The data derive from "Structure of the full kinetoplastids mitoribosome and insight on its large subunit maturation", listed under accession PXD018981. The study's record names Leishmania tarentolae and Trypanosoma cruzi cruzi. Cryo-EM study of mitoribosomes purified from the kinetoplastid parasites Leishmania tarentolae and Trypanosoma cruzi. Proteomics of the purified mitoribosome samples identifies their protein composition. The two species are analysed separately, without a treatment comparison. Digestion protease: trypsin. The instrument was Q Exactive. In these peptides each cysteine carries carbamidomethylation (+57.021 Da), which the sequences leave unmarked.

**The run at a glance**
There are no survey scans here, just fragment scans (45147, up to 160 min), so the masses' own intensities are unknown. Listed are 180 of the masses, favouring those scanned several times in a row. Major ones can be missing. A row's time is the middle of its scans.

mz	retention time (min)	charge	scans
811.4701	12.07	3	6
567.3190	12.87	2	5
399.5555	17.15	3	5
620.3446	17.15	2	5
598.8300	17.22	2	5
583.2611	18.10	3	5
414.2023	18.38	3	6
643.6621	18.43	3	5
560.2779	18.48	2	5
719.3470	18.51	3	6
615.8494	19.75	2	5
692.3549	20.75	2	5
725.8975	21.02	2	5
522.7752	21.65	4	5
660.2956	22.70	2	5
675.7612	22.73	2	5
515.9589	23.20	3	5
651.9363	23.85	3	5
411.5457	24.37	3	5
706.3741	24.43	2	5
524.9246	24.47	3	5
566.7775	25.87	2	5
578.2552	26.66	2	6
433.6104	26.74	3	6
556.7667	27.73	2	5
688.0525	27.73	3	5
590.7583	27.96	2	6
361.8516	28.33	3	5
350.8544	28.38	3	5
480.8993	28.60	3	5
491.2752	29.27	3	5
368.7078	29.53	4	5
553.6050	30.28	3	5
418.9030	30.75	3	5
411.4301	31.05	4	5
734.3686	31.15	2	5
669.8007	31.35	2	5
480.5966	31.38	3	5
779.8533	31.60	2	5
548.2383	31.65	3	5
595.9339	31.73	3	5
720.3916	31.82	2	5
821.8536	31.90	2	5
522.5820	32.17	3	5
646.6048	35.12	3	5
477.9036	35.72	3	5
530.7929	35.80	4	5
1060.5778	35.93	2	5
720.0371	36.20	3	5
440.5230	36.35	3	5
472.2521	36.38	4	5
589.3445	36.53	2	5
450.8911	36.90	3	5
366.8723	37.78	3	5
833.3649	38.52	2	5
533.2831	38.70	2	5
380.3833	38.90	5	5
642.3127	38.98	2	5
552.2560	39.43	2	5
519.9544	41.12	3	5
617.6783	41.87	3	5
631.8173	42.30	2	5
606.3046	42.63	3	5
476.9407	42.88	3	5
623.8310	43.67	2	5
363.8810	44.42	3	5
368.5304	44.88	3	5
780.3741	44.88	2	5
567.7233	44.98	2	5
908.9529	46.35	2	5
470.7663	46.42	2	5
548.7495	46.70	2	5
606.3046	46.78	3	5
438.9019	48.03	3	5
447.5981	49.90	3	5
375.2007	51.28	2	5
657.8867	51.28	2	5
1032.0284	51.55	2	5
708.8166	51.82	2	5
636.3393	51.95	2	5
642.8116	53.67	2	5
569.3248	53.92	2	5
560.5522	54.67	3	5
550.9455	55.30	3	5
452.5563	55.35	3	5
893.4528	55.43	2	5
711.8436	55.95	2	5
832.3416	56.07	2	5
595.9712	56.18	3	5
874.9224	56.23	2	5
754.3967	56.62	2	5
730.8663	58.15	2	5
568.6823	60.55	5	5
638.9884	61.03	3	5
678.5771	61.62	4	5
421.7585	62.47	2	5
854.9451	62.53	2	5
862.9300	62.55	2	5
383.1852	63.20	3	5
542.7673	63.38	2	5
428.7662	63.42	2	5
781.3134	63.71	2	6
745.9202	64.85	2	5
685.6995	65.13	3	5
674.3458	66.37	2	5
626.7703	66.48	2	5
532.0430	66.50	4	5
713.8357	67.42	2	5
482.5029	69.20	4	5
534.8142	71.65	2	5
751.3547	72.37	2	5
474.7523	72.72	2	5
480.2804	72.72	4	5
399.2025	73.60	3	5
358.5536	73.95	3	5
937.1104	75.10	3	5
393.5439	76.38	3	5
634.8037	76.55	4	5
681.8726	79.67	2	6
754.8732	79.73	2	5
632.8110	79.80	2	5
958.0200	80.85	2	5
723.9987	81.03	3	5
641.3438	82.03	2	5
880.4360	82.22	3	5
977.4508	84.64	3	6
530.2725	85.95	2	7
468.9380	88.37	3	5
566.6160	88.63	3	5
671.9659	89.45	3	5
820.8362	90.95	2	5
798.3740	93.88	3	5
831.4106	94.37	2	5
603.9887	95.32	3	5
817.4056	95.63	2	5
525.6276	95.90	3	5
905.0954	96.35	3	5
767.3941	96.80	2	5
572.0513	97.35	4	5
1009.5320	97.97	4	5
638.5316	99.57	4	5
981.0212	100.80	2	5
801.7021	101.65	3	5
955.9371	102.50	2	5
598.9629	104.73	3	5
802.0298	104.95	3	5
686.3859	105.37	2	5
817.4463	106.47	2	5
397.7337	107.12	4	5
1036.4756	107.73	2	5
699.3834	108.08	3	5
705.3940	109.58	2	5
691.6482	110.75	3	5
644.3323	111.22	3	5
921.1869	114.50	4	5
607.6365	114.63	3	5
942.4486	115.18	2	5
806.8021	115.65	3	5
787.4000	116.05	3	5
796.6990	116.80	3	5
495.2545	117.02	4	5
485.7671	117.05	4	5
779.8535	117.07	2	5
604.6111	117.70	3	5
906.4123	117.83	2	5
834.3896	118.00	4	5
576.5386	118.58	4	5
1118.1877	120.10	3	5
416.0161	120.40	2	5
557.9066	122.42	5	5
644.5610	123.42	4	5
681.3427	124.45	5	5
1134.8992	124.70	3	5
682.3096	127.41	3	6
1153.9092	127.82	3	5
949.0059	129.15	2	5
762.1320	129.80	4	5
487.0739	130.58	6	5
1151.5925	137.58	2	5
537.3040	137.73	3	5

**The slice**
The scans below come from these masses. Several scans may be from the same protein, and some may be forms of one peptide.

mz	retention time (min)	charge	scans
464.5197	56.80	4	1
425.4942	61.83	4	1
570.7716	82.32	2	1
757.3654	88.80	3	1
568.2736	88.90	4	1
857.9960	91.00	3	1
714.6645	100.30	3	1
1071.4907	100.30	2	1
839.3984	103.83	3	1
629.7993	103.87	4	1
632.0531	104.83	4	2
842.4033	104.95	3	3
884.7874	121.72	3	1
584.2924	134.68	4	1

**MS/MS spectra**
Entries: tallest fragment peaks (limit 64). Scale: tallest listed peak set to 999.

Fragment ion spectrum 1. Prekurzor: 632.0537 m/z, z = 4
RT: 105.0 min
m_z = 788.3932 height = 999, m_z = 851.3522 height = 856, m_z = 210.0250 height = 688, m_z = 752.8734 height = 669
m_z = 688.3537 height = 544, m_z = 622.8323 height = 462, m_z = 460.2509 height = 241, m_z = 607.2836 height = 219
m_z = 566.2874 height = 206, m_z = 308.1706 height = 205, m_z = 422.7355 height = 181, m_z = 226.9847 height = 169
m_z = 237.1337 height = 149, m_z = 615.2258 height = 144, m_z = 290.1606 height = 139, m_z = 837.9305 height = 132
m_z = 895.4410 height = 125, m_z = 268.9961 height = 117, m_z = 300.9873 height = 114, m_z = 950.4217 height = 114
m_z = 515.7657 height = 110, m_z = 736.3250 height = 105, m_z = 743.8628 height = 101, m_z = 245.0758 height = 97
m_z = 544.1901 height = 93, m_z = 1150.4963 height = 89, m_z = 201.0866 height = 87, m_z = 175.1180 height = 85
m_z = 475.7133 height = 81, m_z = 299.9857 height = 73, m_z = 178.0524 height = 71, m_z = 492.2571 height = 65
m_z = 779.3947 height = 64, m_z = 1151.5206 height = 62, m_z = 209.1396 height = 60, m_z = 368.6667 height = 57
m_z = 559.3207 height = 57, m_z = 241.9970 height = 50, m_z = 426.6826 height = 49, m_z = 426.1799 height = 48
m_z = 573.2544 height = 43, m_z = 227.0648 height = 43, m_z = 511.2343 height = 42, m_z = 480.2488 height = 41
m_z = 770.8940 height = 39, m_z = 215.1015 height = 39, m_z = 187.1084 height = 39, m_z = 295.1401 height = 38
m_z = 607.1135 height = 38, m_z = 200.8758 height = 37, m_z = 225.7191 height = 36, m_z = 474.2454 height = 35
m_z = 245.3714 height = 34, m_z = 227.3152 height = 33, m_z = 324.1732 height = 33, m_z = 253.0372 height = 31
Explained peaks: 175.1180 is y1 +R; 460.2509 is y4 +PTS; 559.3207 is y5 +V; 422.7355 is y7^2 +RE; 480.2488 is y8^2 +D; 515.7657 is y9^2 +A; 566.2874 is y10^2 +T; 622.8323 is y11^2 +L; 752.8734 is y13^2 +EM; 788.3932 is y14^2 +A; 837.9305 is y15^2 +V; 895.4410 is y16^2 +D; 237.1337 is b2 +HV; 308.1706 is b3 +A; 492.2571 is b5 +PS; 607.2836 is b6 +D; 736.3250 is b7 +E; 368.6667 is b7^2; 851.3522 is b8 +D; 426.1799 is b8^2; 950.4217 is b9 +V; 475.7133 is b9^2; 511.2343 is b10^2 +A; 1150.4963 is b11 +E; 743.8628 is y13-H2O^2; 779.3947 is y14-H2O^2; 290.1606 is b3-H2O; 474.2454 is b5-H2O; 295.1401 is b6-H2O^2; 209.1396 is a2; 187.1084 is DV-CO internal; 201.0866 is AE internal; 215.1015 is DV internal; 227.0648 is DE-H2O internal; 245.0758 is DE internal; 544.1901 is PSDED internal; 426.6826 is b8^2 isotope
Rank 1: HVAPSDEDVAEMLTADREVPTSR
Confidence: probable
Other candidates: n/a

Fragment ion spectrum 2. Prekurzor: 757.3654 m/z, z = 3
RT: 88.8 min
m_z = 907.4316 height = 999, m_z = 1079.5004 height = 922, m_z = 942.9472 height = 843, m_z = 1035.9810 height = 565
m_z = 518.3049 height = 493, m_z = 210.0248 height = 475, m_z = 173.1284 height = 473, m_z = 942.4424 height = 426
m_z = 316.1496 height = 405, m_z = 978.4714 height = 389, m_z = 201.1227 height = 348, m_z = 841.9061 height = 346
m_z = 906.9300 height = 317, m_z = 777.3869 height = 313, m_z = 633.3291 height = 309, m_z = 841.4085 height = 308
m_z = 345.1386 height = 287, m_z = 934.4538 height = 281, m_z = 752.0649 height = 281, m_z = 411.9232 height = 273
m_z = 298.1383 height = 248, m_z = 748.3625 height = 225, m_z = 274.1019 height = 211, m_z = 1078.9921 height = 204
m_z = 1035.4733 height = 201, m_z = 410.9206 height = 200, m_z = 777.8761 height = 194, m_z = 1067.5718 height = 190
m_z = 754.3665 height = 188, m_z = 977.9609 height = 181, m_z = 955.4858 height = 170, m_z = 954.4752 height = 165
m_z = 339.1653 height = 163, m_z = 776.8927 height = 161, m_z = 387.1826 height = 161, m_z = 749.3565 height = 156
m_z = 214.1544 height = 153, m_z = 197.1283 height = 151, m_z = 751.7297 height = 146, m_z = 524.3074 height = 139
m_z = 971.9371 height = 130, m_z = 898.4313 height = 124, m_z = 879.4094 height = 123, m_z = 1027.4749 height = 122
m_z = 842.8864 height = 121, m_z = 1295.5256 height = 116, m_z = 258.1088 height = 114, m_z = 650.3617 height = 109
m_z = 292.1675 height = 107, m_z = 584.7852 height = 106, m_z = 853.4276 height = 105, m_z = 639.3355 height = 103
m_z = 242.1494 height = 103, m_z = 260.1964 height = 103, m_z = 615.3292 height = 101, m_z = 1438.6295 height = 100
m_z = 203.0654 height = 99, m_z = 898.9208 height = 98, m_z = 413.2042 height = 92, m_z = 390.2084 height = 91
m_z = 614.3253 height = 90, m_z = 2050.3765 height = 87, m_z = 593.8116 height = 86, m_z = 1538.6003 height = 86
Explained peaks: 518.3049 is y5; 633.3291 is y6 +D; 748.3625 is y7 +D; 934.4538 is y9 +SV; 776.8927 is y14^2; 841.4085 is y15^2 +E; 906.9300 is y16^2 +M; 942.4424 is y17^2 +A; 977.9609 is y18^2 +A; 1035.4733 is y19^2 +D; 1078.9921 is y20^2 +S; 201.1227 is b2 +LS; 316.1496 is b3 +D; 387.1826 is b4 +A; 615.3292 is y6-H2O; 898.4313 is y16-NH3^2; 298.1383 is b3-H2O; 173.1284 is a2; 258.1088 is DAA internal; 274.1019 is SDA internal; 345.1386 is SDAA internal; 841.9061 is y15^2 isotope; 942.9472 is y17^2 isotope; 978.4714 is y18^2 isotope
Rank 1: LSDAAMEFTRVDSVDDTGGRK
Confidence: confident
Other candidates: n/a

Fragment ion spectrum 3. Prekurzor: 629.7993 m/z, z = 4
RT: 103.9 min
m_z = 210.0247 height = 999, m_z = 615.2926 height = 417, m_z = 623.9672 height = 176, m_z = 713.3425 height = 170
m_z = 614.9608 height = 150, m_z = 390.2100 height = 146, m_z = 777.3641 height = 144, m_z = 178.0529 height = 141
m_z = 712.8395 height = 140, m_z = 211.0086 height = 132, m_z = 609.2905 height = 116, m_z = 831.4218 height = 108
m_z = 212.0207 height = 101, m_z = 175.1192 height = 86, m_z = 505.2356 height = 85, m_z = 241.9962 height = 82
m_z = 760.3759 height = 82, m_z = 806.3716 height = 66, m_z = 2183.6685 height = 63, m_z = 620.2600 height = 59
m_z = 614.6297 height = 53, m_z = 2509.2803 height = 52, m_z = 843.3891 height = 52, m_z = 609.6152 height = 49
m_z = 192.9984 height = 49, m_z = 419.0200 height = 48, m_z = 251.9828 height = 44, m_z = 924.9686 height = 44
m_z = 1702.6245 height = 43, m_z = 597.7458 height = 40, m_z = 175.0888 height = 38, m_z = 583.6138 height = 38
Explained peaks: 175.1192 is y1 +R; 390.2100 is y4 +TGG; 505.2356 is y5 +D; 620.2600 is y6 +D; 806.3716 is y8 +SV; 712.8395 is y13^2; 777.3641 is y14^2 +E; 609.6152 is y17^3 +AAM; 760.3759 is b8; 831.4218 is b9 +A; 713.3425 is y13^2 isotope
Rank 1: TGSKLSDAAMEFTRVDSVDDTGGR selected as M+1
Confidence: probable
Other candidates: n/a

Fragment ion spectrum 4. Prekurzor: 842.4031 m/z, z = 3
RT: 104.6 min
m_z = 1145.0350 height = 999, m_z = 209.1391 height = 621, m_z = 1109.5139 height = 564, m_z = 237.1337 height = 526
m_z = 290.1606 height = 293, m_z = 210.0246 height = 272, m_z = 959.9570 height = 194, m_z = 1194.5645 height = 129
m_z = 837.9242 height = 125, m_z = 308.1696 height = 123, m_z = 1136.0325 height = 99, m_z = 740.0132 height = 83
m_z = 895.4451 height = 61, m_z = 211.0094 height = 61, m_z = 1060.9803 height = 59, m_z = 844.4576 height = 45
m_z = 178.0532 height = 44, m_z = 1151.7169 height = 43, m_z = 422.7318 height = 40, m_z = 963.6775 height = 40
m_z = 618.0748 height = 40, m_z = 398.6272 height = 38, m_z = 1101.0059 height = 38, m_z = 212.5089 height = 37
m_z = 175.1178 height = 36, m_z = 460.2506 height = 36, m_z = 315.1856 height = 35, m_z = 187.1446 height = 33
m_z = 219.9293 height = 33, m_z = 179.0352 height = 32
Same neutral mass as scan 1, at another charge and at about the same time. Shared peaks include that scan's b2, b3, y1, y4, y7^2, y15^2 and y16^2.
Explained peaks: 175.1178 is y1 +R; 460.2506 is y4 +PTS; 844.4576 is y7 +REV; 422.7318 is y7^2; 837.9242 is y15^2; 895.4451 is y16^2 +D; 959.9570 is y17^2 +E; 1060.9803 is y19^2 +SD; 1109.5139 is y20^2 +P; 740.0132 is y20^3; 1145.0350 is y21^2 +A; 1194.5645 is y22^2 +V; 237.1337 is b2 +HV; 308.1696 is b3 +A; 1101.0059 is y20-NH3^2; 1136.0325 is y21-H2O^2; 290.1606 is b3-H2O; 209.1391 is a2
Rank 1: HVAPSDEDVAEMLTADREVPTSR
Confidence: probable
Other candidates: n/a

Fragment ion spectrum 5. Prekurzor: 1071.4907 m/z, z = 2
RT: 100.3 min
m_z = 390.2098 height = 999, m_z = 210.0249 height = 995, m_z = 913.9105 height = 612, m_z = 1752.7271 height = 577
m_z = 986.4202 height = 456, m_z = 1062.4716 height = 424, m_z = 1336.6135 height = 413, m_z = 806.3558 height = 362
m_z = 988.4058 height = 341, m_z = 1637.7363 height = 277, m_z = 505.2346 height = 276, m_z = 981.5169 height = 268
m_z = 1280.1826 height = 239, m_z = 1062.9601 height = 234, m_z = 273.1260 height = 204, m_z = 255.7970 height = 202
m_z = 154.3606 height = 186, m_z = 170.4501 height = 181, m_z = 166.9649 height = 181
Relative to scan 2, the neutral mass is about 128.11 Da lighter. Moved by the same mass, divided by the ion's charge: that scan's y6 to 505.2346 (y5 here), y9 to 806.3558 (y8 here), y18^2 to 913.9105 (y17^2 here).
Explained peaks: 390.2098 is y4; 505.2346 is y5 +D; 806.3558 is y8 +SVD; 913.9105 is y17^2; 1336.6135 is b12; 1637.7363 is b15 +SVD; 1062.4716 is prec-H2O^2; 1062.9601 is prec-NH3^2
Rank 1: LSDAAMEFTRVDSVDDTGGR
Confidence: possible
Other candidates: n/a

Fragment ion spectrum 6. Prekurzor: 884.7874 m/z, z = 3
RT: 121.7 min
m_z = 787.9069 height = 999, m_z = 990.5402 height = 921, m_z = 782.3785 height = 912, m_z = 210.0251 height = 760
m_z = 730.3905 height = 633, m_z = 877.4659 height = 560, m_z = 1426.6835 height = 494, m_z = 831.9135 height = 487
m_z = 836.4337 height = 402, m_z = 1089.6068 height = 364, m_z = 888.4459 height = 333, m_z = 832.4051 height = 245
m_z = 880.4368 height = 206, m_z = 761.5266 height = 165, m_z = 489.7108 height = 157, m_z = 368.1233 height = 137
Explained peaks: 730.3905 is y6; 877.4659 is y7 +F; 990.5402 is y8 +L; 1089.6068 is y9 +V; 1426.6835 is b13; 782.3785 is b14^2 +H; 831.9135 is b15^2 +V; 888.4459 is b16^2 +L
Rank 1: ATENPRLVSAEEEHVLFPVVMER
Confidence: possible
Other candidates: n/a

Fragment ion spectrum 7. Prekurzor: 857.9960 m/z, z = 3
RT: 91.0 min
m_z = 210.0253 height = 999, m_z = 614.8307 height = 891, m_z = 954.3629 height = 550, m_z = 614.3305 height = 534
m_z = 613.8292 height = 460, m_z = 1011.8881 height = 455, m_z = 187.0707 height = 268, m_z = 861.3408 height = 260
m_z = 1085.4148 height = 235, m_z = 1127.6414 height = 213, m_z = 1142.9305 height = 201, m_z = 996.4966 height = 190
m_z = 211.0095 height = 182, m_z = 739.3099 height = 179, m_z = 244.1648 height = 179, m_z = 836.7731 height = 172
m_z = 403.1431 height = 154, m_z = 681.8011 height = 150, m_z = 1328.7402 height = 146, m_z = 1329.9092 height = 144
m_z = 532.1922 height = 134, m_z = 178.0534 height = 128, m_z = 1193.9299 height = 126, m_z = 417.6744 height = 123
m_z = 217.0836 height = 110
Explained peaks: 681.8011 is y11^2; 739.3099 is y12^2 +D; 861.3408 is y14^2 +ED; 954.3629 is y16^2 +GE; 1011.8881 is y17^2 +D; 1085.4148 is y18^2 +F; 1142.9305 is y19^2 +D; 187.0707 is b2 +DA; 403.1431 is b4 +TD
Rank 1: DATDFDGEEDDDDDEDIDDVRR
Confidence: probable
Other candidates: n/a

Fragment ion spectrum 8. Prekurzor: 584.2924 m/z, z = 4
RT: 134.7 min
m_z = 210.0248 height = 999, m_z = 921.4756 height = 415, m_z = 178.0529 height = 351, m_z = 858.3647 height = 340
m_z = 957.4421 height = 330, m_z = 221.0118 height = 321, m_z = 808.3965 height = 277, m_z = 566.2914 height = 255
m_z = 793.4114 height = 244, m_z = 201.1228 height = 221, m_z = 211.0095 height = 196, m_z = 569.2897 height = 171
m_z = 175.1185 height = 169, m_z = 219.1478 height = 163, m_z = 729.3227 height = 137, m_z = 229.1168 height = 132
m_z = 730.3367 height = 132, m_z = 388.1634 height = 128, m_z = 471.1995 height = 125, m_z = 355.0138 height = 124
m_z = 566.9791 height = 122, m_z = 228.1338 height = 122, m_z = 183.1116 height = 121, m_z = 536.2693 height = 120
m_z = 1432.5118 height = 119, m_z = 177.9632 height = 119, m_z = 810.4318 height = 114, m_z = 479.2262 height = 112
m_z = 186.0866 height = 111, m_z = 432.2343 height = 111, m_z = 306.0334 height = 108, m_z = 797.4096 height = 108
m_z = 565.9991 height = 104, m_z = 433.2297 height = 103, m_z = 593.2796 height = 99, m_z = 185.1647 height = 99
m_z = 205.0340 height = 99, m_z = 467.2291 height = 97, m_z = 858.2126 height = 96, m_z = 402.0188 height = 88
Explained peaks: 175.1185 is y1 +R; 432.2343 is y3 +WA; 569.2897 is y4 +H; 729.3227 is y5 +C; 858.3647 is y6 +E; 957.4421 is y7 +V; 593.2796 is y9^2 +DI; 228.1338 is b2 +LN
Rank 1: LNELHLGQMLDIVECHWAR
Confidence: probable
Other candidates: n/a

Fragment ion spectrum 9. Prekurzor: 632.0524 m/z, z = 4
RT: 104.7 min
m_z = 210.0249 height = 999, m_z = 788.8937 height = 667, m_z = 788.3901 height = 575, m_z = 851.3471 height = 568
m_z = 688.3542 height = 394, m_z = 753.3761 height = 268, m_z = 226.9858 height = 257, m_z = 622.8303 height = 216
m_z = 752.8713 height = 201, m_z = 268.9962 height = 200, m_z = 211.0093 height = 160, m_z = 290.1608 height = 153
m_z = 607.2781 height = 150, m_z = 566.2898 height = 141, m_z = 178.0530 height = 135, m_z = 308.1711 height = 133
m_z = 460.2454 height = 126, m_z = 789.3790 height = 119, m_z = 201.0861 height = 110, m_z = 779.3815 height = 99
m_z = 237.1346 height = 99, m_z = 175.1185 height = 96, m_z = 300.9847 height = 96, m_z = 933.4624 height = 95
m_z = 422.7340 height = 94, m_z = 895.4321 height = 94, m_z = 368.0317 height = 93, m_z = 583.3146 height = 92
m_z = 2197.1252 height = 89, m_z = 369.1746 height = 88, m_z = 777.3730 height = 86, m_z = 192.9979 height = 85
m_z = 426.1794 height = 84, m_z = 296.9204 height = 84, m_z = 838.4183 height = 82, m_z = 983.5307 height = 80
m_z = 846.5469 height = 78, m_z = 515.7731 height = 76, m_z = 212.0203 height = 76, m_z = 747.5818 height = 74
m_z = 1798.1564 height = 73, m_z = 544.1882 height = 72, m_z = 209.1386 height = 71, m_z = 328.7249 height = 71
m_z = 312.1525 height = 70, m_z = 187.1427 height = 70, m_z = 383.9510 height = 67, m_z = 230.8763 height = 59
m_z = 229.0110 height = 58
The same precursor as scan 1 and at about the same time. Shared peaks include that scan's y4, y7^2, y9^2, y10^2, y11^2, y13^2, y14^2 and y16^2.
Explained peaks: 175.1185 is y1 +R; 460.2454 is y4 +PTS; 688.3542 is y6 +EV; 422.7340 is y7^2 +R; 515.7731 is y9^2 +AD; 566.2898 is y10^2 +T; 622.8303 is y11^2 +L; 752.8713 is y13^2 +EM; 788.3901 is y14^2 +A; 895.4321 is y16^2 +DV; 237.1346 is b2 +HV; 308.1711 is b3 +A; 607.2781 is b6 +PSD; 851.3471 is b8 +ED; 426.1794 is b8^2; 779.3815 is y14-H2O^2; 290.1608 is b3-H2O; 209.1386 is a2; 201.0861 is AE internal; 544.1882 is PSDED internal; 753.3761 is y13^2 isotope; 788.8937 is y14^2 isotope
Rank 1: HVAPSDEDVAEMLTADREVPTSR
Confidence: confident
Other candidates: n/a

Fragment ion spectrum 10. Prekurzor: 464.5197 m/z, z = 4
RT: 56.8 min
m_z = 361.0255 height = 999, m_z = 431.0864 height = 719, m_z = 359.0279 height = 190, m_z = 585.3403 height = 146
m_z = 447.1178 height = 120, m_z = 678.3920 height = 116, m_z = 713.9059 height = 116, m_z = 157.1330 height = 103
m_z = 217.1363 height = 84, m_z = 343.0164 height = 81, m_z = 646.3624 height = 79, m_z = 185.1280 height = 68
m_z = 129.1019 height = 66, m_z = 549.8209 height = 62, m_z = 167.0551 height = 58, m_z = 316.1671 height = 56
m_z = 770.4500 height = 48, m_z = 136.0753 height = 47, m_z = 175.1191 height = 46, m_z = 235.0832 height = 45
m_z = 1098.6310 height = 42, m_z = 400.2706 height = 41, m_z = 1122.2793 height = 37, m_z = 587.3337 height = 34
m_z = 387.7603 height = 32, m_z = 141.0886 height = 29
Explained peaks: 175.1191 is y1 +R; 400.2706 is y3 +PK; 1098.6310 is y10; 549.8209 is y10^2; 585.3403 is y11^2 +A; 678.3920 is y13^2 +SV; 713.9059 is y14^2 +A; 770.4500 is y15^2 +L; 185.1280 is b2 +IA; 316.1671 is b3 +M; 587.3337 is b6 +LAS; 157.1330 is a2
Rank 1: IAMLASVAGKDAAQKPKR
Confidence: confident
Other candidates: n/a

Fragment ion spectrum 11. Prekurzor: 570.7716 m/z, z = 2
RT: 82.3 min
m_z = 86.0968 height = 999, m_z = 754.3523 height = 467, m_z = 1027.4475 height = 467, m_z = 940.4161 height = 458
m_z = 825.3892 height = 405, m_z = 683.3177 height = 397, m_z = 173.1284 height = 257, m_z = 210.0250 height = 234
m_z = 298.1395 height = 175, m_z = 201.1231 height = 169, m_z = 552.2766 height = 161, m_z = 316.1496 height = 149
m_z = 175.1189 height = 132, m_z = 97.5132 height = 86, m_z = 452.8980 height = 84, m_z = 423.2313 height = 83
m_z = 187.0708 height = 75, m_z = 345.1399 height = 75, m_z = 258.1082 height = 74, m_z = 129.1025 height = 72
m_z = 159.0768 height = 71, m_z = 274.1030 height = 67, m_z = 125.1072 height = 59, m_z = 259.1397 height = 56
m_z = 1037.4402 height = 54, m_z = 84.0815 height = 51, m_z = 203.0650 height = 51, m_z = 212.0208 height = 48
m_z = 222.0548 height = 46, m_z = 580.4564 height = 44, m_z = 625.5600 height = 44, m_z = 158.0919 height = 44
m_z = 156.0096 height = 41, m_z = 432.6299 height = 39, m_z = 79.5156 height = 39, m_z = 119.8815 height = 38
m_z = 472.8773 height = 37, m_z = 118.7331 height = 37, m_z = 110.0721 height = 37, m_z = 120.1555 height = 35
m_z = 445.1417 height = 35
Explained peaks: 175.1189 is y1 +R; 423.2313 is y3 +FT; 552.2766 is y4 +E; 683.3177 is y5 +M; 754.3523 is y6 +A; 825.3892 is y7 +A; 940.4161 is y8 +D; 1027.4475 is y9 +S; 201.1231 is b2 +LS; 316.1496 is b3 +D; 158.0919 is y1-NH3; 259.1397 is y2-NH3; 298.1395 is b3-H2O; 173.1284 is a2; 159.0768 is DA-CO internal; 187.0708 is DA internal; 203.0650 is SD internal; 258.1082 is DAA internal; 274.1030 is SDA internal; 345.1399 is SDAA internal; 86.0968 is immonium L/I
Rank 1: LSDAAMEFTR
Confidence: confident
Other candidates: n/a

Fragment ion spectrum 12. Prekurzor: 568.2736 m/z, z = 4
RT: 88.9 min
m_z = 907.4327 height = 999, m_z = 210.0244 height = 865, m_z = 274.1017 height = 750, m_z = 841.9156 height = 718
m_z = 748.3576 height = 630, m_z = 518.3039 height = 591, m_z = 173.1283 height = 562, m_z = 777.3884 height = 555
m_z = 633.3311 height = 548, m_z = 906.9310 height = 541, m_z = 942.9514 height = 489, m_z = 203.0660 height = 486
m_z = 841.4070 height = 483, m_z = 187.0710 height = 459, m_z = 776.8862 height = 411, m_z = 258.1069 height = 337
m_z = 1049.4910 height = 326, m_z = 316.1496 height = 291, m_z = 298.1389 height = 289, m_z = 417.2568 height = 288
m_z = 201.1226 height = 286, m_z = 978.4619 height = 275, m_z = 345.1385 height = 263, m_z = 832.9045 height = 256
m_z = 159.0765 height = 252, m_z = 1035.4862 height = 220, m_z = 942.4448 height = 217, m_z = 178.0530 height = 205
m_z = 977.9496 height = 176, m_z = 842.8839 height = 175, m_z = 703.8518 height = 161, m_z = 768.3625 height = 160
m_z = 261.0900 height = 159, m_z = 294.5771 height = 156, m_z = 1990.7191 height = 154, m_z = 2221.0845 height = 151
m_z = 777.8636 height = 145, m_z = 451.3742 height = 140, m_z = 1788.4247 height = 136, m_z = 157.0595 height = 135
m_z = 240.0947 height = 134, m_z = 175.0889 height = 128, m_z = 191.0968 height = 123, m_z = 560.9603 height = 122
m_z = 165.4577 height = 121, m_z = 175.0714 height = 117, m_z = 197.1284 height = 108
The same neutral mass as scan 2, in a different charge state and at about the same time. The peaks in common include scan 2's y5, y6, y7, y14^2, y15^2, y16^2, y17^2 and y19^2.
Explained peaks: 417.2568 is y4; 518.3039 is y5 +T; 633.3311 is y6 +D; 748.3576 is y7 +D; 1049.4910 is y10 +DSV; 776.8862 is y14^2; 841.4070 is y15^2 +E; 906.9310 is y16^2 +M; 942.4448 is y17^2 +A; 1035.4862 is y19^2 +DA; 201.1226 is b2 +LS; 316.1496 is b3 +D; 768.3625 is y14-NH3^2; 832.9045 is y15-NH3^2; 298.1389 is b3-H2O; 173.1283 is a2; 159.0765 is TG internal; 175.0714 is SD-CO internal; 187.0710 is DA internal; 203.0660 is SD internal; 258.1069 is DAA internal; 261.0900 is ME internal; 274.1017 is SDA internal; 345.1385 is SDAA internal; 777.3884 is y14^2 isotope; 841.9156 is y15^2 isotope; 907.4327 is y16^2 isotope
Rank 1: LSDAAMEFTRVDSVDDTGGRK
Confidence: confident
Other candidates: n/a

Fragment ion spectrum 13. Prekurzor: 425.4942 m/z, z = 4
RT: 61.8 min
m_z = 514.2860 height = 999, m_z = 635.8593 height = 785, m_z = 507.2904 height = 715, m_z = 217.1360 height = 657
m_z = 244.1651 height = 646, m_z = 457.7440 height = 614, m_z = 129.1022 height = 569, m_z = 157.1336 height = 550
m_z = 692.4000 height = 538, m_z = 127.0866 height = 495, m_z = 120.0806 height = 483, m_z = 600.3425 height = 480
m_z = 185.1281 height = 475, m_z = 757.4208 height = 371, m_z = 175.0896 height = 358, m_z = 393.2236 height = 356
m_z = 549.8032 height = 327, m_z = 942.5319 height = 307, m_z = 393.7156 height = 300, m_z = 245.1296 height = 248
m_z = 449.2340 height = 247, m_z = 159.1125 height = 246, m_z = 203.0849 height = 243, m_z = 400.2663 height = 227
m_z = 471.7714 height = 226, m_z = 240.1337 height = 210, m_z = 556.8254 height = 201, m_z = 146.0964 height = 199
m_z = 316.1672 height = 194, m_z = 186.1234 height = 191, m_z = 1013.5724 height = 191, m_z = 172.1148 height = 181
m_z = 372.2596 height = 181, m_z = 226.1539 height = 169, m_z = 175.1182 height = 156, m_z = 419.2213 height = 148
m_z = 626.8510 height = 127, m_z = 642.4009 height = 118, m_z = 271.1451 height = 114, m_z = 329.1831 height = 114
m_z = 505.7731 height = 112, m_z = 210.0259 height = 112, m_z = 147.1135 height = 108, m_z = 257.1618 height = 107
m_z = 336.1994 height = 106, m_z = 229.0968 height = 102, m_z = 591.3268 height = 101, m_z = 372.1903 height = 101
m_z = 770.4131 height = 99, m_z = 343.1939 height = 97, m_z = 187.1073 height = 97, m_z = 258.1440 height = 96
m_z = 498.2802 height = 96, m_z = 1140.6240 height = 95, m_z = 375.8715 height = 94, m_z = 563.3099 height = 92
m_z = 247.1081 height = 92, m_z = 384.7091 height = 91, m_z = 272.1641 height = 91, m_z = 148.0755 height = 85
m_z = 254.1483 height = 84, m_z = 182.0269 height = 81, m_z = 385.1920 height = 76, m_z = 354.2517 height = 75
Compared with scan 10, the neutral mass is about 156.10 Da lighter. Recurring here: scan 10's b2 and b3. Moved by the same mass, divided by the ion's charge: scan 10's y3 to 244.1651 (y2 here), y11^2 to 507.2904 (y10^2 here), y13^2 to 600.3425 (y12^2 here), y14^2 to 635.8593 (y13^2 here), y15^2 to 692.4000 (y14^2 here).
Explained peaks: 147.1135 is y1 +K; 244.1651 is y2 +P; 372.2596 is y3 +K; 642.4009 is y6 +AAQ; 1013.5724 is y10; 507.2904 is y10^2; 556.8254 is y11^2 +V; 600.3425 is y12^2 +S; 635.8593 is y13^2 +A; 692.4000 is y14^2 +L; 185.1281 is b2 +IA; 316.1672 is b3 +M; 757.4208 is b8; 942.5319 is b10 +GK; 471.7714 is b10^2; 129.1022 is y1-H2O; 226.1539 is y2-H2O; 354.2517 is y3-H2O; 498.2802 is y10-H2O^2; 626.8510 is y13-H2O^2; 591.3268 is b13-H2O^2; 157.1336 is a2; 240.1337 is ASV-H2O internal; 257.1618 is AGK internal; 258.1440 is ASV internal; 329.1831 is ASVA internal
Rank 1: IAMLASVAGKDAAQKPK
Confidence: confident
Other candidates: n/a

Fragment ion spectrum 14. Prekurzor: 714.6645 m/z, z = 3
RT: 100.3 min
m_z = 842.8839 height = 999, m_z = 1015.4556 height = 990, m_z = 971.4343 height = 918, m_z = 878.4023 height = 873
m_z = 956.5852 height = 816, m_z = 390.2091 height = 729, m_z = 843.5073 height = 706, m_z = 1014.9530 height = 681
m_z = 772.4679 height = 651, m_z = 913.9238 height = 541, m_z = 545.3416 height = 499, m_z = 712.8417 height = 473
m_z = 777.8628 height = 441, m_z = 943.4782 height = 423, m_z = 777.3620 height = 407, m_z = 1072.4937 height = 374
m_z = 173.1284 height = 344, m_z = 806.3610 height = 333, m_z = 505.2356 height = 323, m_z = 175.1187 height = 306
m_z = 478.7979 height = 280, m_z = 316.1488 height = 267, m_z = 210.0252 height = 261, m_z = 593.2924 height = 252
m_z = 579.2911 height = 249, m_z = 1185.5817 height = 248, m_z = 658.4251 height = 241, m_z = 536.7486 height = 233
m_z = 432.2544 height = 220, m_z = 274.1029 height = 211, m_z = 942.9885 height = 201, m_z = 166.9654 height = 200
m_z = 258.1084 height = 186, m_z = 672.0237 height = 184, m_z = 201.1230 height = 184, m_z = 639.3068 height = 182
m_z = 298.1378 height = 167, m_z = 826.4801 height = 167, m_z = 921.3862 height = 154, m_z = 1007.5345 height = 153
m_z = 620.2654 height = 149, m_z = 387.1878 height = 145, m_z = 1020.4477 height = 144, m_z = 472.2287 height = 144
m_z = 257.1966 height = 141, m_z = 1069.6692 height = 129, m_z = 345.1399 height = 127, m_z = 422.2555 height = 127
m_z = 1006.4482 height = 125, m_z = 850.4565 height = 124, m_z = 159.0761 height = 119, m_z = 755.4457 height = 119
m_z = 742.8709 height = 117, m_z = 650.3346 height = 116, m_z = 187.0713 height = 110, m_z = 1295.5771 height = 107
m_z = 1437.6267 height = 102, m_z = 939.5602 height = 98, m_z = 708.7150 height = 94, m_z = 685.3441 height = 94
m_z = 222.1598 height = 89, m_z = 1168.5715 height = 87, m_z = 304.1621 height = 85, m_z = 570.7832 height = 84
Compared with scan 12, the neutral mass is about 128.09 Da lighter. The peaks in common include scan 12's b2 and b3. Moved by the same mass, divided by the ion's charge: that scan's y5 to 390.2091 (y4 here), y6 to 505.2356 (y5 here), y7 to 620.2654 (y6 here), y10 to 921.3862 (y9 here), y14^2 to 712.8417 (y13^2 here).
Explained peaks: 175.1187 is y1 +R; 390.2091 is y4 +TGG; 505.2356 is y5 +D; 620.2654 is y6 +D; 806.3610 is y8 +SV; 921.3862 is y9 +D; 1020.4477 is y10 +V; 639.3068 is y12^2 +TR; 712.8417 is y13^2 +F; 777.3620 is y14^2 +E; 842.8839 is y15^2 +M; 878.4023 is y16^2 +A; 913.9238 is y17^2 +A; 971.4343 is y18^2 +D; 1014.9530 is y19^2 +S; 201.1230 is b2 +LS; 316.1488 is b3 +D; 387.1878 is b4 +A; 298.1378 is b3-H2O; 173.1284 is a2; 159.0761 is TG internal; 187.0713 is DA internal; 258.1084 is DAA internal; 274.1029 is SDA internal; 345.1399 is SDAA internal; 777.8628 is y14^2 isotope; 1015.4556 is y19^2 isotope
Rank 1: LSDAAMEFTRVDSVDDTGGR
Confidence: confident
Other candidates: n/a

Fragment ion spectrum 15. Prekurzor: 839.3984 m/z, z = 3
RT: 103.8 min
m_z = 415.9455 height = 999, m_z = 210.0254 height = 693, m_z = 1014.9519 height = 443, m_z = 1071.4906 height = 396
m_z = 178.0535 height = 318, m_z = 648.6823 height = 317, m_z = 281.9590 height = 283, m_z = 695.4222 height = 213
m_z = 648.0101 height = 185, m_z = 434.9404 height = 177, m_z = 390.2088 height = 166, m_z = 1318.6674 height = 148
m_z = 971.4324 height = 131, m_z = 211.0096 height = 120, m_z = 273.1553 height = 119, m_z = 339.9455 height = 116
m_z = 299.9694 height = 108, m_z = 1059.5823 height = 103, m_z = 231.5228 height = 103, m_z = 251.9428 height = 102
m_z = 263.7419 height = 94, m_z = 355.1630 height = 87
Explained peaks: 390.2088 is y4; 971.4324 is y18^2; 1014.9519 is y19^2 +S; 1071.4906 is y20^2 +L; 273.1553 is GSK internal
Rank 1: TGSKLSDAAMEFTRVDSVDDTGGR selected as M+1
Confidence: possible
Other candidates: n/a

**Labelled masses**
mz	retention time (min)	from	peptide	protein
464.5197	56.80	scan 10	IAMLASVAGKDAAQKPKR	Putative mitochondrial RNA binding complex 1 subunit (A0A2V2WKQ8)
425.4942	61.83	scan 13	IAMLASVAGKDAAQKPK	Putative mitochondrial RNA binding complex 1 subunit (A0A2V2WKQ8)
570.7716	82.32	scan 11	LSDAAMEFTR	Putative mitochondrial RNA binding complex 1 subunit (A0A2V2WKQ8)
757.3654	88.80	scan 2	LSDAAMEFTRVDSVDDTGGRK	Putative mitochondrial RNA binding complex 1 subunit (A0A2V2WKQ8)
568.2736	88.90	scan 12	LSDAAMEFTRVDSVDDTGGRK	Putative mitochondrial RNA binding complex 1 subunit (A0A2V2WKQ8)
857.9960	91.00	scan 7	DATDFDGEEDDDDDEDIDDVRR	Putative mitochondrial RNA binding complex 1 subunit (A0A2V2WKQ8)
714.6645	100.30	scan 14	LSDAAMEFTRVDSVDDTGGR	Putative mitochondrial RNA binding complex 1 subunit (A0A2V2WKQ8)
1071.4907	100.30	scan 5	LSDAAMEFTRVDSVDDTGGR (uncertain)	Putative mitochondrial RNA binding complex 1 subunit (A0A2V2WKQ8), if the peptide is right
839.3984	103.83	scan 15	TGSKLSDAAMEFTRVDSVDDTGGR selected as M+1 (uncertain)	Putative mitochondrial RNA binding complex 1 subunit (A0A2V2WKQ8), if the peptide is right
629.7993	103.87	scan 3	TGSKLSDAAMEFTRVDSVDDTGGR selected as M+1	Putative mitochondrial RNA binding complex 1 subunit (A0A2V2WKQ8)
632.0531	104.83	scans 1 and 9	HVAPSDEDVAEMLTADREVPTSR	a variant or close relative of Putative mitochondrial RNA binding complex 1 subunit (A0A2V2WKQ8)
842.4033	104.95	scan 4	HVAPSDEDVAEMLTADREVPTSR	a variant or close relative of Putative mitochondrial RNA binding complex 1 subunit (A0A2V2WKQ8)
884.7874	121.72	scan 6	ATENPRLVSAEEEHVLFPVVMER (uncertain)	Putative mitochondrial RNA binding complex 1 subunit (A0A2V2WKQ8), if the peptide is right
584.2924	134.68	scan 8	LNELHLGQMLDIVECHWAR	Putative mitochondrial RNA binding complex 1 subunit (A0A2V2WKQ8)

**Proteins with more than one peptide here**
- Scans 1, 2, 3, 4, 7, 8, 9, 10, 11, 12, 13 and 14: 9 peptides of Putative mitochondrial RNA binding complex 1 subunit (C3747_81g28, A0A2V2WKQ8, Trypanosoma cruzi) or of its close relatives. Scans 5, 6 and 15 may belong here too.